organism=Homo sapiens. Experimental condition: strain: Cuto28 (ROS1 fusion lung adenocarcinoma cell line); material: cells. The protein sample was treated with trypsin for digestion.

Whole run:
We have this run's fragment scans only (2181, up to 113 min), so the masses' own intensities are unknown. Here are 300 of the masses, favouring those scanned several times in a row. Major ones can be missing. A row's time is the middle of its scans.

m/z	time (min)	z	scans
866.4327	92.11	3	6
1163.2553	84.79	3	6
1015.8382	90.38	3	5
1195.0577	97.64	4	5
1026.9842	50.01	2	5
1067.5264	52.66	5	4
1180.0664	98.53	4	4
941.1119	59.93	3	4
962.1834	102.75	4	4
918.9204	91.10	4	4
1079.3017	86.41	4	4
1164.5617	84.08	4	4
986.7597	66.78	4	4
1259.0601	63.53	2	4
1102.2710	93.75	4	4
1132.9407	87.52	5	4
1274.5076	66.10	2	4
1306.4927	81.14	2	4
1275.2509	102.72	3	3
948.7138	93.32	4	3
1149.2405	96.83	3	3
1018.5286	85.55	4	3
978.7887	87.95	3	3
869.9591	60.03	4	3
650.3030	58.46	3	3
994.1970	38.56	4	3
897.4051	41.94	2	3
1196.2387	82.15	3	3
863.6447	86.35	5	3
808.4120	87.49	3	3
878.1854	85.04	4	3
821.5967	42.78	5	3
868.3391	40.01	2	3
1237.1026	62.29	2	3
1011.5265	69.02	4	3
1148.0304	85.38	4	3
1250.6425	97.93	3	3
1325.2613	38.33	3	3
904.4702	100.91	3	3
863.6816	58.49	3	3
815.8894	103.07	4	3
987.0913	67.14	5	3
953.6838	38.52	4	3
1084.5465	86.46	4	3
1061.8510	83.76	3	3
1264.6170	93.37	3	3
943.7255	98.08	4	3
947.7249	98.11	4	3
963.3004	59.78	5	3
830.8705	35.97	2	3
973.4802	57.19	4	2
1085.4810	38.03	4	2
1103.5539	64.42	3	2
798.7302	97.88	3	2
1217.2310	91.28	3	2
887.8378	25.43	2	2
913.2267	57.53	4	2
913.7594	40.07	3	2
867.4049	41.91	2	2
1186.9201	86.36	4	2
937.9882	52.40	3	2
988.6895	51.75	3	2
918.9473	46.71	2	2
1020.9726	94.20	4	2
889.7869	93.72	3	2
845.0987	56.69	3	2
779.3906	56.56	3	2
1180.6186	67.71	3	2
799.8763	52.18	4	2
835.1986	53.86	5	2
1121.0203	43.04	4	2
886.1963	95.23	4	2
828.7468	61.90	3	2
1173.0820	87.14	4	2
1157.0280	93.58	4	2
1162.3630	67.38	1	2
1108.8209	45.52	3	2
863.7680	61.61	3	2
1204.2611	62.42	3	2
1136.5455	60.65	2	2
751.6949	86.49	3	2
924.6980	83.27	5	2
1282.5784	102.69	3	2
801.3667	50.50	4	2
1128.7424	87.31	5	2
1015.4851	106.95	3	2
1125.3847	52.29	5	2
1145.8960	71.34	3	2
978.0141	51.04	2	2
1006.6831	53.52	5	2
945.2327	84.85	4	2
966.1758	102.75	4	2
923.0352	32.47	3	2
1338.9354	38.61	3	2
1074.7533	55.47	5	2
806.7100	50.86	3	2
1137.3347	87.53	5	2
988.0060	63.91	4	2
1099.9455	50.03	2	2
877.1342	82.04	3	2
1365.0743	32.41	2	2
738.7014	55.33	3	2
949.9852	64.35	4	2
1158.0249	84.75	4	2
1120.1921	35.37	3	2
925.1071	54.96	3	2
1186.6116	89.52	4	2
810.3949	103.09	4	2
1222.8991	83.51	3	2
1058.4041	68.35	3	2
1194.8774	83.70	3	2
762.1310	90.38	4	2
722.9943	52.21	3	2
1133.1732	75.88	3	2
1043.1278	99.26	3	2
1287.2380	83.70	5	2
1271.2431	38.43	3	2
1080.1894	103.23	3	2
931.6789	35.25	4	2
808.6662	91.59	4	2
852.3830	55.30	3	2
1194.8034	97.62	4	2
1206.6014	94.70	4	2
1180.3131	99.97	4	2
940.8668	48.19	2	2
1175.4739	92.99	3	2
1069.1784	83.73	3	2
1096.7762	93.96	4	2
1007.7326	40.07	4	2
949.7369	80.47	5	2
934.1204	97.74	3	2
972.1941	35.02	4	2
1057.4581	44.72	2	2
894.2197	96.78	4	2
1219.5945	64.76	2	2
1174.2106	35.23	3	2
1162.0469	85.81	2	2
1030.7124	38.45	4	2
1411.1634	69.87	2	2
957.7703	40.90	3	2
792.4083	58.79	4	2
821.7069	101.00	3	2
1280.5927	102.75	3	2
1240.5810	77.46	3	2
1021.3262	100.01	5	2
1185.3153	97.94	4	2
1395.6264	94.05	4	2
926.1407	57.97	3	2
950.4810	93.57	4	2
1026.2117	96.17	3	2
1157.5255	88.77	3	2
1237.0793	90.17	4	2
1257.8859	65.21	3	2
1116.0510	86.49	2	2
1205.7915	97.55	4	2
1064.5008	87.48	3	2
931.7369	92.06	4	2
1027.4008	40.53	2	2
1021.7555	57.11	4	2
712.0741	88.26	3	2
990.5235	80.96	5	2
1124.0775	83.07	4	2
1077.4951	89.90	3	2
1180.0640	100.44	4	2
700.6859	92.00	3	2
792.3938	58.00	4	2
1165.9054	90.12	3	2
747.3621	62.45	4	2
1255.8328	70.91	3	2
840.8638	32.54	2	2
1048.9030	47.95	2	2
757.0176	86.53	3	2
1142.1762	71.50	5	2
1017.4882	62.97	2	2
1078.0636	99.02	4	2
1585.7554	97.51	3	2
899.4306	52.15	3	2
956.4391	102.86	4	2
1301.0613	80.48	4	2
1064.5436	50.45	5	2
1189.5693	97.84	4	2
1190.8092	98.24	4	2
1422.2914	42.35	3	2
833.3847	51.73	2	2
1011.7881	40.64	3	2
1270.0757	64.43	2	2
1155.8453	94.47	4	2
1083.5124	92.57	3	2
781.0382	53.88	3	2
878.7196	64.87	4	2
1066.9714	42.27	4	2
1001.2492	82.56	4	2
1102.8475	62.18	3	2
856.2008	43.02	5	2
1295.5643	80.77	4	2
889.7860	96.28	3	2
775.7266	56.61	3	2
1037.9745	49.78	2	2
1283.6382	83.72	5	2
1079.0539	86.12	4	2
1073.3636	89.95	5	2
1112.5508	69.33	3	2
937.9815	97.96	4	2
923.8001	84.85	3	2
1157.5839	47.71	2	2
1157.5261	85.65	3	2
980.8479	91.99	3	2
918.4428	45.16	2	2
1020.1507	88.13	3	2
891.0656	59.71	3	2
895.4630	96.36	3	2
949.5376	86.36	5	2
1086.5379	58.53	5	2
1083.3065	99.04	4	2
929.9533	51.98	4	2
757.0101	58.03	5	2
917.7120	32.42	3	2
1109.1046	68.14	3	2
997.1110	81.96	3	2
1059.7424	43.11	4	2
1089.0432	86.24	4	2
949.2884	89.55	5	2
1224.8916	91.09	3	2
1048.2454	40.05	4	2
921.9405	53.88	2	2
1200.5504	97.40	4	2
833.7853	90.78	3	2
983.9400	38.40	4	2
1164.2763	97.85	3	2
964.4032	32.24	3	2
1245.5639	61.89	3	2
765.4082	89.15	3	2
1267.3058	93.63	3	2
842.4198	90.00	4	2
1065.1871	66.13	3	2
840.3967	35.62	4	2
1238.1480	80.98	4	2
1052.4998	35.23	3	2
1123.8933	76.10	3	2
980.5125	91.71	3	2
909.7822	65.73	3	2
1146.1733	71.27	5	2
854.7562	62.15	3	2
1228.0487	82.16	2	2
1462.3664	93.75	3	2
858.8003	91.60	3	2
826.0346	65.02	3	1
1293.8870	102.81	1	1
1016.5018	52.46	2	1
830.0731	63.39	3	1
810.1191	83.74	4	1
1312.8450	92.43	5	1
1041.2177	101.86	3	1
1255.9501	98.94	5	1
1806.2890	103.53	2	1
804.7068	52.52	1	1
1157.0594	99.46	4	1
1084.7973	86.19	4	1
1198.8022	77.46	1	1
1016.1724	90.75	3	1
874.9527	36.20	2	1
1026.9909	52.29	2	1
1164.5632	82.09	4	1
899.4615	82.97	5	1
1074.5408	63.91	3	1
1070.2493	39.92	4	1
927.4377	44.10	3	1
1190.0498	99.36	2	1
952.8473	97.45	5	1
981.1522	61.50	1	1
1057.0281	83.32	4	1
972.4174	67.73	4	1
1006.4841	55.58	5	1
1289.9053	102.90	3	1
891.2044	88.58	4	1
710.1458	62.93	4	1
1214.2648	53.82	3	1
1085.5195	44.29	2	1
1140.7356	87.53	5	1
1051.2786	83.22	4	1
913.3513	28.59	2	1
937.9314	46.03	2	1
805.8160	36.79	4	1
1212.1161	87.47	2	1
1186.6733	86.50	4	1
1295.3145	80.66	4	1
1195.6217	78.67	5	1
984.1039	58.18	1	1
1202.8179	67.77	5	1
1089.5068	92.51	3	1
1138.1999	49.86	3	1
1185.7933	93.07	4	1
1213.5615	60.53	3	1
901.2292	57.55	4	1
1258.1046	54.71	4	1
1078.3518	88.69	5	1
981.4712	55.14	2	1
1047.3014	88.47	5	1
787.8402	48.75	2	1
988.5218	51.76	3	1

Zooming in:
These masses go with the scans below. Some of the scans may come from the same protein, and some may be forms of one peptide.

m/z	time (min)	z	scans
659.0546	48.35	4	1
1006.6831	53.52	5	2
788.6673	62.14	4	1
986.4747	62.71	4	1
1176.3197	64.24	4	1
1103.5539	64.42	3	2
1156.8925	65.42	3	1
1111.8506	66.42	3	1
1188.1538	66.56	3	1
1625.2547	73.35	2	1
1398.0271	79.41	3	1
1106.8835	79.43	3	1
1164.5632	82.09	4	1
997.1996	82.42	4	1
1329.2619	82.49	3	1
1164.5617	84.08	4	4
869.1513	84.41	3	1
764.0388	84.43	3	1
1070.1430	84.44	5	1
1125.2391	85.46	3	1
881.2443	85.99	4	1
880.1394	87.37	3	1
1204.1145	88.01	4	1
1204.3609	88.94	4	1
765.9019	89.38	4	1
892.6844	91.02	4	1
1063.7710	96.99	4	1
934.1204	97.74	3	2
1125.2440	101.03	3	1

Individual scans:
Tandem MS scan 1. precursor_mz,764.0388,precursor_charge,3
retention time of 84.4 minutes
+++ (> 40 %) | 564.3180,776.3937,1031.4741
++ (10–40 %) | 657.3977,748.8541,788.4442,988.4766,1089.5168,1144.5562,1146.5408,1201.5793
Hits:
1. [+304.2071]-C[+57.0215]VPDPDTGLY[+79.9663]MLQLAGR (near certain, 99%)
Fragment assignments: 564.3180 b2, 657.3977 y6, 748.8541 y13-H2O++, 776.3937 b4, 788.4442 y7, 988.4766 b6, 1031.4741 y8, 1089.5168 b7, 1144.5562 y9, 1146.5408 b8, 1201.5793 y10

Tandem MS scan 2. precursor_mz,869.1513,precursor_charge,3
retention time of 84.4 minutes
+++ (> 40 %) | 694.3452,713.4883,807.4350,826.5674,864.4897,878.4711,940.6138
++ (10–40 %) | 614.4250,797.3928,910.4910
Hits:
1. [+304.2071]-VPIVINPNAYDNLAIY[+79.9663]K[+304.2071] (very likely, 90%)
Fragment assignments: 614.4250 b3, 694.3452 y2, 713.4883 b4, 807.4350 y3, 826.5674 b5, 878.4711 y4, 940.6138 b6

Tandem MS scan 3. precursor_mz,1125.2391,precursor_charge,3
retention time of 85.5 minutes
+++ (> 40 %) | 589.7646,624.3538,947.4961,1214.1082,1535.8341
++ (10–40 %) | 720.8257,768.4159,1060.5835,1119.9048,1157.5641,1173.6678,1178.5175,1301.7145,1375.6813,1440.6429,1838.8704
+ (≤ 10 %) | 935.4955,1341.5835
Hits:
1. [+304.2071]-SFNNPAY[+79.9663]YVLEGVPHQLLPPEPPSPAR (very likely, 90%)
Fragment assignments: 624.3538 y6, 768.4159 y14++, 935.4955 b6, 947.4961 y9, 1060.5835 y10, 1157.5641 b17++, 1173.6678 y11, 1178.5175 b7, 1214.1082 b18++, 1301.7145 y12, 1341.5835 b8, 1375.6813 b21++, 1440.6429 b9, 1535.8341 y14, 1838.8704 b13

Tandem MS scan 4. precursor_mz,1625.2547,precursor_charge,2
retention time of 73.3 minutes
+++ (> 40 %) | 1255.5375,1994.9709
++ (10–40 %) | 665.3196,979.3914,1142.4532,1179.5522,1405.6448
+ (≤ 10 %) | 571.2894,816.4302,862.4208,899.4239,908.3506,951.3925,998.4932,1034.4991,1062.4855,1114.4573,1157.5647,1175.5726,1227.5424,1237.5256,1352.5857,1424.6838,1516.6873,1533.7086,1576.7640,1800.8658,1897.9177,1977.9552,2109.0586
Hits:
1. [+304.2071]-GGMDY[+79.9663]AYIPPPGLQPEPGYGYAPNQGR (very likely, 90%)
Fragment assignments: 571.2894 y5, 665.3196 b4, 862.4208 y8, 908.3506 b5, 951.3925 a6, 979.3914 b6, 1114.4573 a7, 1142.4532 b7, 1179.5522 y11, 1227.5424 a8, 1237.5256 b8-H2O, 1255.5375 b8, 1352.5857 b9, 1405.6448 y13, 1516.6873 y14-NH3, 1533.7086 y14, 1800.8658 y17, 1897.9177 y18, 1977.9552 y19-NH3, 1994.9709 y19

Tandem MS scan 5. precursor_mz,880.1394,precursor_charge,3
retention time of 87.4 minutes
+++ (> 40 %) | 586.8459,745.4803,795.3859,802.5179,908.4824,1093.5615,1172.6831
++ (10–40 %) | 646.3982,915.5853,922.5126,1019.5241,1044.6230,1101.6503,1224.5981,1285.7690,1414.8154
Hits:
1. [+304.2071]-LEVVGLEGAIEMGQIY[+79.9663]TK[+304.2071] (near certain, 99%)
Fragment assignments: 745.4803 b4, 795.3859 y3, 908.4824 y4, 915.5853 b6, 1019.5241 y5-NH3, 1044.6230 b7, 1093.5615 y6, 1101.6503 b8, 1172.6831 b9, 1224.5981 y7, 1285.7690 b10, 1414.8154 b11

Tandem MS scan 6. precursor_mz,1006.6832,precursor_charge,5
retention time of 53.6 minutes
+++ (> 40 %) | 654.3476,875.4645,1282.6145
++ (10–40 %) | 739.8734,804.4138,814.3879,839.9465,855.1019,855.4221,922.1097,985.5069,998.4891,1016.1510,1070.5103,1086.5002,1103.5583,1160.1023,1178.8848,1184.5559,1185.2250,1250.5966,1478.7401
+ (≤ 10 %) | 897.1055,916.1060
Hits: none found

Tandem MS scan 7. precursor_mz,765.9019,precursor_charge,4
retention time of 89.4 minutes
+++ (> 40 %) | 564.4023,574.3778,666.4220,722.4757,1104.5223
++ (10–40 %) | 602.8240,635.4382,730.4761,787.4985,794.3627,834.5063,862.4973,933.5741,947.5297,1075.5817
Hits:
1. [+304.2071]-IGVVGGC[+57.0215]QEYTGAPY[+79.9663]FAAISALK[+304.2071] (toss-up, 50%)
2. [+304.2071]-IGVVGGC[+57.0215]QEY[+79.9663]TGAPYFAAISALK[+304.2071] (long shot, 35%)
Too few site-determining ions to place the modification firmly.
Fragment assignments (top candidate): 564.4023 y2, 635.4382 y3, 722.4757 y4, 730.4761 b5, 787.4985 b6, 947.5297 b7, 1075.5817 b8

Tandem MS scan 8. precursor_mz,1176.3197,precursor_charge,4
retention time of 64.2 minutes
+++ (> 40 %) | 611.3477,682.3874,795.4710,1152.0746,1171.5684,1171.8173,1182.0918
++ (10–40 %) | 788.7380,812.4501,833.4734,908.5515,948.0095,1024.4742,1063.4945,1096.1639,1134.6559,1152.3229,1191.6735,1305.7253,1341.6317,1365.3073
Hits:
1. [+304.2071]-QTALDNEK[+304.2071]DRDSHEDGDYY[+79.9663]EVDINGPEILAC[+57.0215]K[+304.2071] (toss-up, 45%)
2. [+304.2071]-QTALDNEK[+304.2071]DRDSHEDGDY[+79.9663]YEVDINGPEILAC[+57.0215]K[+304.2071] (toss-up, 45%)
Too few site-determining ions to place the modification firmly.
Fragment assignments (top candidate): 611.3477 y2, 682.3874 y3, 795.4710 y4, 812.4501 b9++, 833.4734 b5, 908.5515 y5, 948.0095 b11++, 1134.6559 y7, 1171.8173 precursor-H2O++++, 1182.0918 b15++, 1191.6735 y8, 1305.7253 y9

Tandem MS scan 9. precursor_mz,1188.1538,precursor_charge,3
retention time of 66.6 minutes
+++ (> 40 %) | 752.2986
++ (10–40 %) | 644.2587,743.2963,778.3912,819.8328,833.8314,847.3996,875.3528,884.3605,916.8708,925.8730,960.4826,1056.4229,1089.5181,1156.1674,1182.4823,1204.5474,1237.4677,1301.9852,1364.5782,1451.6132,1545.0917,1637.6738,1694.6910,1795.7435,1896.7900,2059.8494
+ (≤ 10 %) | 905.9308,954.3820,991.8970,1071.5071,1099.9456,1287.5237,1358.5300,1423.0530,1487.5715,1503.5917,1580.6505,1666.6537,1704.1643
Hits:
1. [+304.2071]-TEQDHY[+79.9663]ETDYTTGGESC[+57.0215]DELEEDWIR (near certain, 99%)
Fragment assignments: 644.2587 b7++, 743.2963 b9-H2O++, 752.2986 b9++, 778.3912 b4, 833.8314 b10++, 847.3996 y6, 875.3528 b11-H2O++, 884.3605 b11++, 925.8730 b12-H2O++, 954.3820 b13-H2O++, 960.4826 y7, 991.8970 b14++, 1056.4229 b15++, 1071.5071 y8-H2O, 1089.5181 y8, 1099.9456 b16++, 1182.4823 precursor-NH3+++, 1204.5474 y9, 1237.4677 b18++, 1287.5237 b7, 1301.9852 b19++, 1358.5300 b20++, 1364.5782 y10, 1423.0530 b21++, 1451.6132 y11, 1487.5715 b22++, 1503.5917 b9, 1545.0917 b23++, 1580.6505 y12, 1637.6738 y13, 1666.6537 b10, 1694.6910 y14, 1795.7435 y15, 1896.7900 y16, 2059.8494 y17

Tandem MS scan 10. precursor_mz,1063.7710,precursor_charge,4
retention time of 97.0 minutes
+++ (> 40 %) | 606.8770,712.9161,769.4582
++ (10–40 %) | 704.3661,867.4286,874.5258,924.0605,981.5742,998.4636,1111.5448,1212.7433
Hits:
1. [+304.2071]-RPMSIPIIPDIPIVDAQSGEDY[+79.9663]DSFLMYSDDVLR (likely, 80%)
Fragment assignments: 606.8770 b8++, 712.9161 b10++, 769.4582 b11++, 867.4286 y7, 874.5258 b13++, 924.0605 b14++, 981.5742 b15++, 998.4636 y8, 1111.5448 y9, 1212.7433 b8

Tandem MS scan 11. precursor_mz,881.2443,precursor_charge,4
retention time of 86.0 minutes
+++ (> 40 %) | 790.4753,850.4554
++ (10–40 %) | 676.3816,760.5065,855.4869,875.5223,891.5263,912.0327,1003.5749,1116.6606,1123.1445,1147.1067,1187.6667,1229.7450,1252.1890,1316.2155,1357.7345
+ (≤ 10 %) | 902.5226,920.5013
Hits:
1. [+42.0106]-ATLK[+304.2071]DQLIY[+79.9663]NLLK[+304.2071]EEQTPQNK[+304.2071] (near certain, 99%)
Fragment assignments: 790.4753 y4, 850.4554 b11++, 855.4869 y9++, 875.5223 b5, 891.5263 y5, 912.0327 y10++, 1003.5749 b6, 1116.6606 b7, 1123.1445 b13++, 1147.1067 y13++, 1187.6667 b14++, 1229.7450 b8, 1252.1890 b15++, 1316.2155 b16++, 1357.7345 b17-H2O++

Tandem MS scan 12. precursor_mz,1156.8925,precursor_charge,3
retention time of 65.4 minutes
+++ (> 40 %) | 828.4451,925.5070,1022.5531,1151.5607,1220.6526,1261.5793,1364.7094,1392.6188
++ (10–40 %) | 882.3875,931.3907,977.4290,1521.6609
Hits:
1. [+304.2071]-GSVADY[+79.9663]GNLMENQDLLGSPTPPPPPPHQR (very likely, 90%)
Fragment assignments: 828.4451 y7, 925.5070 y8, 977.4290 b6, 1022.5531 y9, 1220.6526 y11, 1261.5793 b9, 1364.7094 y13, 1392.6188 b10, 1521.6609 b11

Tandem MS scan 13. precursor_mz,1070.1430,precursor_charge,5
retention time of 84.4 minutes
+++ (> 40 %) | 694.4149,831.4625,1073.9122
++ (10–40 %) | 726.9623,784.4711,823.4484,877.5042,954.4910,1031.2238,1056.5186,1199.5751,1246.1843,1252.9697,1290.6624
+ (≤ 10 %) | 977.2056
Hits:
1. [+304.2071]-FLK[+304.2071]DNLIDANGGSRPPWPPLEY[+79.9663]QPYQSIYVGGMMEGEGK[+304.2071] (long shot, 15%)
2. [+304.2071]-FLK[+304.2071]DNLIDANGGSRPPWPPLEYQPY[+79.9663]QSIYVGGMMEGEGK[+304.2071] (long shot, 15%)
3. [+304.2071]-FLK[+304.2071]DNLIDANGGSRPPWPPLEYQPYQSIY[+79.9663]VGGMMEGEGK[+304.2071] (long shot, 15%)
Too few site-determining ions to place the modification firmly.
Fragment assignments (top candidate): 694.4149 y4, 726.9623 b7++, 784.4711 b8++, 823.4484 y5, 954.4910 y6, 1199.5751 y9

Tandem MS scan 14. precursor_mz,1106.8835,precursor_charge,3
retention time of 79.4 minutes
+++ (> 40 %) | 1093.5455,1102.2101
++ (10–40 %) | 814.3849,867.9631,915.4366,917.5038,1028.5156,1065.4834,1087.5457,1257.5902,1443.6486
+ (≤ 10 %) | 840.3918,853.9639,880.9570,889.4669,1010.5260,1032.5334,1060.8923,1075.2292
Hits: no confident match

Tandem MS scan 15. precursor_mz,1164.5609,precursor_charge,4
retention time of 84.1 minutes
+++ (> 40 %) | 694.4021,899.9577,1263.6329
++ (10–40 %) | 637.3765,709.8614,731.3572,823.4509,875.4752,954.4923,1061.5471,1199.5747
Hits:
1. [+304.2071]-DNLIDAN[+0.9840]GGS[+79.9663]RPPWPPLEYQPYQSIYVGGMMEGEGK[+304.2071] (toss-up, 40%)
2. [+304.2071]-DNLIDANGGSRPPWPPLEY[+79.9663]QPYQSIYVGGMMEGEGK[+304.2071] as its M+1 isotope (long shot, 5%)
3. [+304.2071]-DNLIDANGGSRPPWPPLEYQPY[+79.9663]QSIYVGGMMEGEGK[+304.2071] as its M+1 isotope (long shot, 5%)
Fragment assignments (top candidate): 694.4021 y4, 731.3572 y11++, 823.4509 y5, 875.4752 b5, 954.4923 y6, 1061.5471 b7, 1199.5747 y9

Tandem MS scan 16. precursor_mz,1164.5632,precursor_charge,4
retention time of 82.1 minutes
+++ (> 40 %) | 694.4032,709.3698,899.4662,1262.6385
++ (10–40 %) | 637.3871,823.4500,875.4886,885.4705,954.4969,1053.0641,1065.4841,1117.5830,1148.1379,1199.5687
Hits:
1. [+304.2071]-DNLIDANGGSRPPWPPLEYQPYQSIY[+79.9663]VGGMMEGEGK[+304.2071] as its M+1 isotope (toss-up, 40%)
2. [+304.2071]-DNLIDANGGSRPPWPPLEYQPY[+79.9663]QSIYVGGMMEGEGK[+304.2071] as its M+1 isotope (long shot, 30%)
3. [+304.2071]-DNLIDANGGSRPPWPPLEY[+79.9663]QPYQSIYVGGMMEGEGK[+304.2071] as its M+1 isotope (long shot, 10%)
Too few site-determining ions to place the modification firmly.
Fragment assignments (top candidate): 637.3871 y3, 694.4032 y4, 709.3698 b11++, 823.4500 y5, 875.4886 b5, 899.4662 b14++, 954.4969 y6, 1053.0641 b17++, 1065.4841 y16++, 1117.5830 b8, 1199.5687 y9

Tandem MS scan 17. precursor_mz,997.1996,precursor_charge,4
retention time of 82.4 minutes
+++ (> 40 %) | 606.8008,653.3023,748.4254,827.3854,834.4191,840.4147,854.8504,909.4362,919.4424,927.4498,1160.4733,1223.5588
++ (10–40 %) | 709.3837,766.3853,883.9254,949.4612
Hits:
1. [+304.2071]-TSSEMSWVDLNIPDTPEAPPC[+57.0215]Y[+79.9663]MDVIPEDHR (toss-up, 60%)
Fragment assignments: 653.3023 y5, 766.3853 y6, 840.4147 b5, 854.8504 y13++, 909.4362 b6-H2O, 927.4498 b6

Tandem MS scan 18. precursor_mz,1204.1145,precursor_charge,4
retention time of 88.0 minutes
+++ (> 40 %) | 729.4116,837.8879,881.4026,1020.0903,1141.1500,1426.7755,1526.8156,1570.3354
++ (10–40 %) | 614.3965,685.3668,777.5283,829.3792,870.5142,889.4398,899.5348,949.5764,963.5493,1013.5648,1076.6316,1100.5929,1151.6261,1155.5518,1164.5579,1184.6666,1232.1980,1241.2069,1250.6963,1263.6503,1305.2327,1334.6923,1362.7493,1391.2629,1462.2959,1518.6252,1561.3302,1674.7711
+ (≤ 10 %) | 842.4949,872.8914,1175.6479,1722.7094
Hits:
1. [+304.2071]-FLLVGDSDVGK[+304.2071]GEILESLQDGAAESPY[+79.9663]AYSNGIDYK[+304.2071] (very likely, 95%)
Fragment assignments: 729.4116 y3, 777.5283 b4, 829.3792 y11-NH3++, 837.8879 y11++, 842.4949 y4, 870.5142 b11++, 872.8914 y12-NH3++, 881.4026 y12++, 949.5764 b6, 963.5493 b13++, 1013.5648 y6, 1020.0903 b14++, 1076.6316 b15++, 1100.5929 y7, 1141.1500 b16++, 1151.6261 b8, 1175.6479 b17-H2O++, 1184.6666 b17++, 1232.1980 b18-H2O++, 1241.2069 b18++, 1250.6963 b9, 1263.6503 y8, 1305.2327 b19++, 1334.6923 y9, 1362.7493 b20++, 1391.2629 b21++, 1426.7755 b22++, 1462.2959 b23++, 1526.8156 b24++, 1561.3302 b25-H2O++, 1570.3354 b25++, 1674.7711 y11

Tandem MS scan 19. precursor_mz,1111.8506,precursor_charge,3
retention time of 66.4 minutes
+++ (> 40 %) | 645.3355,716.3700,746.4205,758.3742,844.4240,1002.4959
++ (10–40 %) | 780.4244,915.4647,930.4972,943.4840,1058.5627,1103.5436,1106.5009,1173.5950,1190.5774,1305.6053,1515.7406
Hits:
1. [+304.2071]-IAPC[+57.0215]PSQDS[+79.9663]LYSDPLDSTSAQAGEGVQR (toss-up, 50%)
2. [+304.2071]-IAPC[+57.0215]PSQDSLY[+79.9663]SDPLDSTSAQAGEGVQR (long shot, 20%)
3. [+304.2071]-IAPC[+57.0215]PSQDSLYS[+79.9663]DPLDSTSAQAGEGVQR (long shot, 15%)
Too few site-determining ions to place the modification firmly.
Fragment assignments (top candidate): 645.3355 y6, 716.3700 y7, 746.4205 b4, 758.3742 y15++, 844.4240 y8, 915.4647 y9, 930.4972 b6, 1002.4959 y10, 1058.5627 b7, 1103.5436 y11, 1173.5950 b8, 1190.5774 y12, 1305.6053 y13, 1515.7406 y15

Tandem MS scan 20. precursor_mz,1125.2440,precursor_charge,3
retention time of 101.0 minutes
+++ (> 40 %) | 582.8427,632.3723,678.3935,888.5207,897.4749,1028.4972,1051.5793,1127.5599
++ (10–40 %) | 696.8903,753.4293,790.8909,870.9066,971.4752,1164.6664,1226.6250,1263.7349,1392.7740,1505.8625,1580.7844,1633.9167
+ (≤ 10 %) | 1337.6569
Hits:
1. [+304.2071]-LMEPIYLVEIQC[+57.0215]PEQVVGGIY[+79.9663]GVLNR (near certain, 99%)
Fragment assignments: 678.3935 b3, 790.8909 y14++, 870.9066 y15++, 888.5207 b5, 971.4752 y8, 1028.4972 y9, 1051.5793 b6, 1127.5599 y10, 1164.6664 b7, 1226.6250 y11, 1263.7349 b8, 1337.6569 y12-NH3, 1392.7740 b9, 1505.8625 b10, 1580.7844 y14, 1633.9167 b11

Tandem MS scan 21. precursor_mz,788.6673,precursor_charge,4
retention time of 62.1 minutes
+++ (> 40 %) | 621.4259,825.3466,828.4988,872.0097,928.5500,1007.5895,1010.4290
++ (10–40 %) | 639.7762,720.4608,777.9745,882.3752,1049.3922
Hits:
1. [+304.2071]-GY[+79.9663]GYGQGAGTLSTDK[+304.2071]GESLGIK[+304.2071] (likely, 80%)
2. [+304.2071]-GYGY[+79.9663]GQGAGTLSTDK[+304.2071]GESLGIK[+304.2071] (long shot, 5%)
Too few site-determining ions to place the modification firmly.
Fragment assignments (top candidate): 621.4259 y3, 720.4608 y8++, 777.9745 y9++, 825.3466 b4, 828.4988 y10++, 872.0097 y11++, 882.3752 b5, 928.5500 y12++, 1007.5895 y7, 1010.4290 b6

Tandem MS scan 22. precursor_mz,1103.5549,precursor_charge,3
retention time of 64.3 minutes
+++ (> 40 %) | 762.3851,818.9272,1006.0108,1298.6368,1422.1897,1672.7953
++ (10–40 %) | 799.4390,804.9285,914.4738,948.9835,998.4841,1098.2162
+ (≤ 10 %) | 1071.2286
Hits:
1. [+304.2071]-VK[+304.2071]EEGY[+79.9663]ELPYNPATDDYAVPPPR (very likely, 90%)
Fragment assignments: 762.3851 b7++, 799.4390 y7, 818.9272 b8++, 914.4738 y8, 948.9835 b10++, 1006.0108 b11++, 1298.6368 y12, 1422.1897 b19++, 1672.7953 y15

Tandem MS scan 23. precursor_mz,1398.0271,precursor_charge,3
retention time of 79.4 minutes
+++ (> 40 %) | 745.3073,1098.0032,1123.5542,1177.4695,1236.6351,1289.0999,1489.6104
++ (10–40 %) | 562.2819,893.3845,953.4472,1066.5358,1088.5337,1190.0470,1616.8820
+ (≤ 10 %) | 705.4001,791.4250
Hits:
1. [+304.2071]-ENSGSSSIGIPIAVPTPSPPTIGPAAPGSAPGSQY[+79.9663]GTMTR (toss-up, 45%)
2. [+304.2071]-ENSGSSSIGIPIAVPTPSPPTIGPAAPGSAPGS[+79.9663]QYGTMTR (long shot, 5%)
Too few site-determining ions to place the modification firmly.
Fragment assignments (top candidate): 745.3073 y14++, 893.3845 y18++, 953.4472 b7, 1066.5358 b8, 1123.5542 b9, 1177.4695 y10, 1236.6351 b10, 1489.6104 y14, 1616.8820 b14

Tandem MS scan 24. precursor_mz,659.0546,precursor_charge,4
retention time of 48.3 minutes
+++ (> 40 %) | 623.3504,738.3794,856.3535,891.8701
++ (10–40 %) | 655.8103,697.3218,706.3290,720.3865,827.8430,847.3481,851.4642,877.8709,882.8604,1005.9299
Hits:
1. [+304.2071]-ANHSSHQEDTY[+79.9663]GALDFTLSR (very likely, 90%)
Fragment assignments: 623.3504 y5, 655.8103 b9++, 697.3218 b10-H2O++, 706.3290 b10++, 738.3794 y6, 827.8430 b11++, 847.3481 b12-H2O++, 851.4642 y7, 856.3535 b12++, 882.8604 b13-H2O++, 891.8701 b13++, 1005.9299 b15++

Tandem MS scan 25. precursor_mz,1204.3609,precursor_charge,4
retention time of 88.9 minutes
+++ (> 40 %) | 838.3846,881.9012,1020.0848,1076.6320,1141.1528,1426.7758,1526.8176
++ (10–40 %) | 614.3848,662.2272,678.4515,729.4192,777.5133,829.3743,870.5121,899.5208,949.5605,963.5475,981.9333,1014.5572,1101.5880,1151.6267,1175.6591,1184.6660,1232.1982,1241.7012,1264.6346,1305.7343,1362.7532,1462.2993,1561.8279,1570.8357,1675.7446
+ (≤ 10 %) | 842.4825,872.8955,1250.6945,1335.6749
Compared with scan 18, the neutral mass is about 0.99 Da heavier. The peaks in common include that scan's b16++, b17++, b20++, b22++, b23++, b24++, y3 and y4. Shifted by that mass, divided by the ion's charge: that scan's y6 to 1014.5572, y7 to 1101.5880, y8 to 1264.6346, y9 to 1335.6749, y12++ to 881.9012.
Hits:
1. [+304.2071]-FLLVGDSDVGK[+304.2071]GEILESLQDGAAES[+79.9663]PYAYSN[+0.9840]GIDYK[+304.2071] (very likely, 85%)
Fragment assignments: 614.3848 y2, 678.4515 b3, 729.4192 y3, 777.5133 b4, 842.4825 y4, 870.5121 b11++, 872.8955 y12-H2O++, 881.9012 y12++, 899.5208 y5, 949.5605 b6, 963.5475 b13++, 981.9333 y14++, 1014.5572 y6, 1020.0848 b14++, 1076.6320 b15++, 1101.5880 y7, 1141.1528 b16++, 1151.6267 b8, 1175.6591 b17-H2O++, 1184.6660 b17++, 1232.1982 b18-H2O++, 1250.6945 b9, 1264.6346 y8, 1335.6749 y9, 1362.7532 b20++, 1426.7758 b22++, 1462.2993 b23++, 1526.8176 b24++

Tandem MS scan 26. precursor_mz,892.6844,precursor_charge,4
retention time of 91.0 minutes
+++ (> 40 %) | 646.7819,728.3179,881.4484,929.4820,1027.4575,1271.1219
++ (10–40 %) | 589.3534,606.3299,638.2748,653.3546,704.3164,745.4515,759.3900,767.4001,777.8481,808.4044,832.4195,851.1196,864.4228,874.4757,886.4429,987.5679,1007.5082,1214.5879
Hits:
1. [+304.2071]-NSFNNPAY[+79.9663]YVLEGVPHQLLPPEPPS[+79.9663]PAR (likely, 75%)
2. [+304.2071]-NSFNNPAYY[+79.9663]VLEGVPHQLLPPEPPS[+79.9663]PAR (long shot, 15%)
Too few site-determining ions to place the modification firmly.
Fragment assignments (top candidate): 606.3299 y6-H3PO4, 653.3546 b3, 704.3164 y6, 759.3900 y20+++, 767.4001 b4, 808.4044 y14++, 832.4195 y8-H3PO4, 864.4228 b5-NH3, 881.4484 b5, 886.4429 y16++, 929.4820 y9-H3PO4, 1007.5082 y18++, 1027.4575 y9, 1214.5879 b18++, 1271.1219 b19++

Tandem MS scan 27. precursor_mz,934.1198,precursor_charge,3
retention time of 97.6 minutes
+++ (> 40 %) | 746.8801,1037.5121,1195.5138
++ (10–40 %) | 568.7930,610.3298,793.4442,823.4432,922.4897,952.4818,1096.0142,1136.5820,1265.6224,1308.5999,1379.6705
Hits:
1. [+304.2071]-EVPYEDVENLIY[+79.9663]ENVAAIQAH (near certain, 99%)
Fragment assignments: 610.3298 y6, 793.4442 b4, 823.4432 y8, 922.4897 b5, 952.4818 y9, 1037.5121 b6, 1136.5820 b7, 1195.5138 y10, 1265.6224 b8, 1308.5999 y11, 1379.6705 b9

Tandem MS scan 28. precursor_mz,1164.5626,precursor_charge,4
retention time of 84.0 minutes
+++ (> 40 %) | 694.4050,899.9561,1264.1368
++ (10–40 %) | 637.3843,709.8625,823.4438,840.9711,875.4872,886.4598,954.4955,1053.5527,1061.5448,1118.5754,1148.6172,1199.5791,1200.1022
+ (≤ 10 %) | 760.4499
Hits:
1. [+304.2071]-DNLIDAN[+0.9840]GGS[+79.9663]RPPWPPLEYQPYQSIYVGGMMEGEGK[+304.2071] (likely, 80%)
Fragment assignments: 637.3843 y3, 694.4050 y4, 760.4499 b4, 823.4438 y5, 875.4872 b5, 954.4955 y6, 1061.5448 b7, 1118.5754 b8, 1199.5791 y9

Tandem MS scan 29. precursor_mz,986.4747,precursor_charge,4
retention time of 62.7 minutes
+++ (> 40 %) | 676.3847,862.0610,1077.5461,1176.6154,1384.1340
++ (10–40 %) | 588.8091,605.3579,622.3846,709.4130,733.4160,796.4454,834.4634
Hits:
1. [+304.2071]-NVSAGTQDVPSPPSDY[+79.9663]VERVDSPMAYSSNGK[+304.2071] (long shot, 25%)
2. [+304.2071]-NVSAGTQDVPSPPSDYVERVDS[+79.9663]PMAYSSNGK[+304.2071] (long shot, 20%)
3. [+304.2071]-NVSAGTQDVPS[+79.9663]PPSDYVERVDSPMAYSSNGK[+304.2071] (long shot, 15%)
4. [+304.2071]-NVSAGTQDVPSPPSDYVERVDSPMAY[+79.9663]SSNGK[+304.2071] (long shot, 15%)
Too few site-determining ions to place the modification firmly.
Fragment assignments (top candidate): 605.3579 b3, 622.3846 y3, 709.4130 y4, 733.4160 b5, 796.4454 y5, 834.4634 b6, 1077.5461 b8, 1176.6154 b9, 1384.1340 y22++

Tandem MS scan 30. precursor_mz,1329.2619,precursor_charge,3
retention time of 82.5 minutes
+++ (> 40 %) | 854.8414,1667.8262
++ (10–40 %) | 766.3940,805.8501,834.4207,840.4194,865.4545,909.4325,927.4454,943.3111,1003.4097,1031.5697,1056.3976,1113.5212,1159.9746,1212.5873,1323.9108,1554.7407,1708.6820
Hits:
1. [+304.2071]-TSSEMSWVDLNIPDTPEAPPC[+57.0215]Y[+79.9663]MDVIPEDHR (very likely, 90%)
Fragment assignments: 854.8414 y13++, 865.4545 y7, 909.4325 b6-H2O, 927.4454 b6, 1003.4097 y16++, 1113.5212 b7, 1159.9746 y19++, 1212.5873 b8, 1554.7407 b11, 1667.8262 b12, 1708.6820 y13

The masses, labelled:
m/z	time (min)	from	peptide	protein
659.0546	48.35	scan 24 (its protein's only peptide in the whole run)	[+304.2071]-ANHSSHQEDTY[+79.9663]GALDFTLSR	SEC16A (rests on one peptide)
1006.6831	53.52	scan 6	unknown	-
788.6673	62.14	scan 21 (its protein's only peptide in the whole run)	[+304.2071]-GY[+79.9663]GYGQGAGTLSTDK[+304.2071]GESLGIK[+304.2071] (site uncertain)	CSRP1 (rests on one peptide)
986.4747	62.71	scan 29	[+304.2071]-NVSAGTQDVPSPPSDY[+79.9663]VERVDSPMAYSSNGK[+304.2071] (only a guess)	OCLN, if the peptide is right
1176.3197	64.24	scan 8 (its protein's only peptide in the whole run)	[+304.2071]-QTALDNEK[+304.2071]DRDSHEDGDYY[+79.9663]EVDINGPEILAC[+57.0215]K[+304.2071] (site uncertain)	BICD2 (rests on one peptide)
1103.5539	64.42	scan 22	[+304.2071]-VK[+304.2071]EEGY[+79.9663]ELPYNPATDDYAVPPPR	DOK1
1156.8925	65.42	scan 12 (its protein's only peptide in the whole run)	[+304.2071]-GSVADY[+79.9663]GNLMENQDLLGSPTPPPPPPHQR	DOCK1 (rests on one peptide)
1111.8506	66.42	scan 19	[+304.2071]-IAPC[+57.0215]PSQDS[+79.9663]LYSDPLDSTSAQAGEGVQR (site uncertain)	DOK1
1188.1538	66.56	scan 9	[+304.2071]-TEQDHY[+79.9663]ETDYTTGGESC[+57.0215]DELEEDWIR	OCLN
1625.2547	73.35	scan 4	[+304.2071]-GGMDY[+79.9663]AYIPPPGLQPEPGYGYAPNQGR	LPP
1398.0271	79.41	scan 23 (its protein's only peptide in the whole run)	[+304.2071]-ENSGSSSIGIPIAVPTPSPPTIGPAAPGSAPGSQY[+79.9663]GTMTR (only a guess)	ABI1, if the peptide is right (rests on one peptide)
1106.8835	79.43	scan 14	unknown	-
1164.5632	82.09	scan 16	[+304.2071]-DNLIDANGGSRPPWPPLEYQPYQSIY[+79.9663]VGGMMEGEGK[+304.2071] as its M+1 isotope (only a guess)	BCR, if the peptide is right
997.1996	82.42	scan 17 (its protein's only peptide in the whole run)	[+304.2071]-TSSEMSWVDLNIPDTPEAPPC[+57.0215]Y[+79.9663]MDVIPEDHR (uncertain)	TXNIP, if the peptide is right (rests on one peptide)
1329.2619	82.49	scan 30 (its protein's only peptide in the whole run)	[+304.2071]-TSSEMSWVDLNIPDTPEAPPC[+57.0215]Y[+79.9663]MDVIPEDHR	TXNIP (rests on one peptide)
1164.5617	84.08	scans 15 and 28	[+304.2071]-DNLIDAN[+0.9840]GGS[+79.9663]RPPWPPLEYQPYQSIYVGGMMEGEGK[+304.2071] (uncertain)	BCR, if the peptide is right
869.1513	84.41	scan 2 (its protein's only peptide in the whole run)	[+304.2071]-VPIVINPNAYDNLAIY[+79.9663]K[+304.2071]	PEAK1 (rests on one peptide)
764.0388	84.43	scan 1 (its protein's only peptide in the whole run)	[+304.2071]-C[+57.0215]VPDPDTGLY[+79.9663]MLQLAGR	EPPK1 (rests on one peptide)
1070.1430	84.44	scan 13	[+304.2071]-FLK[+304.2071]DNLIDANGGSRPPWPPLEY[+79.9663]QPYQSIYVGGMMEGEGK[+304.2071] (only a guess)	BCR, if the peptide is right
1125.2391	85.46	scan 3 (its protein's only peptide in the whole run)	[+304.2071]-SFNNPAY[+79.9663]YVLEGVPHQLLPPEPPSPAR	INPPL1 (rests on one peptide)
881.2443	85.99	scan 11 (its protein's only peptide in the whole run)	[+42.0106]-ATLK[+304.2071]DQLIY[+79.9663]NLLK[+304.2071]EEQTPQNK[+304.2071]	LDHA (rests on one peptide)
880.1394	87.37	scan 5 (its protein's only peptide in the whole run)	[+304.2071]-LEVVGLEGAIEMGQIY[+79.9663]TK[+304.2071]	DGKA (rests on one peptide)
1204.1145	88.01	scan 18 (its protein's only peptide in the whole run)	[+304.2071]-FLLVGDSDVGK[+304.2071]GEILESLQDGAAESPY[+79.9663]AYSNGIDYK[+304.2071]	RAB40C (rests on one peptide)
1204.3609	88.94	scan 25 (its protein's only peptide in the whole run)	[+304.2071]-FLLVGDSDVGK[+304.2071]GEILESLQDGAAES[+79.9663]PYAYSN[+0.9840]GIDYK[+304.2071]	RAB40C (rests on one peptide)
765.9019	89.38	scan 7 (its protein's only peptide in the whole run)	[+304.2071]-IGVVGGC[+57.0215]QEYTGAPY[+79.9663]FAAISALK[+304.2071] (site uncertain)	NAXD (rests on one peptide)
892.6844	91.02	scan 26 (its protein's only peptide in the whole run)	[+304.2071]-NSFNNPAY[+79.9663]YVLEGVPHQLLPPEPPS[+79.9663]PAR (site uncertain)	INPPL1 (rests on one peptide)
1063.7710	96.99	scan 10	[+304.2071]-RPMSIPIIPDIPIVDAQSGEDY[+79.9663]DSFLMYSDDVLR (uncertain)	ITGB4, if the peptide is right
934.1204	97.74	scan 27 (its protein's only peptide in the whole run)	[+304.2071]-EVPYEDVENLIY[+79.9663]ENVAAIQAH	PTPRH (rests on one peptide)
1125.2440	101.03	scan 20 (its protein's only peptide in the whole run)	[+304.2071]-LMEPIYLVEIQC[+57.0215]PEQVVGGIY[+79.9663]GVLNR	EEF2 (rests on one peptide)

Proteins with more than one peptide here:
- Scans 3 and 26: 2 peptides of Phosphatidylinositol 3,4,5-trisphosphate 5-phosphatase 2 (INPPL1, O15357). These scans cover residues 979-1006 of its 1258 residues.
- Scans 19 and 22: 2 peptides of Docking protein 1 (DOK1, Q99704). These scans cover residues 305-332 and 393-415 of its 481 residues.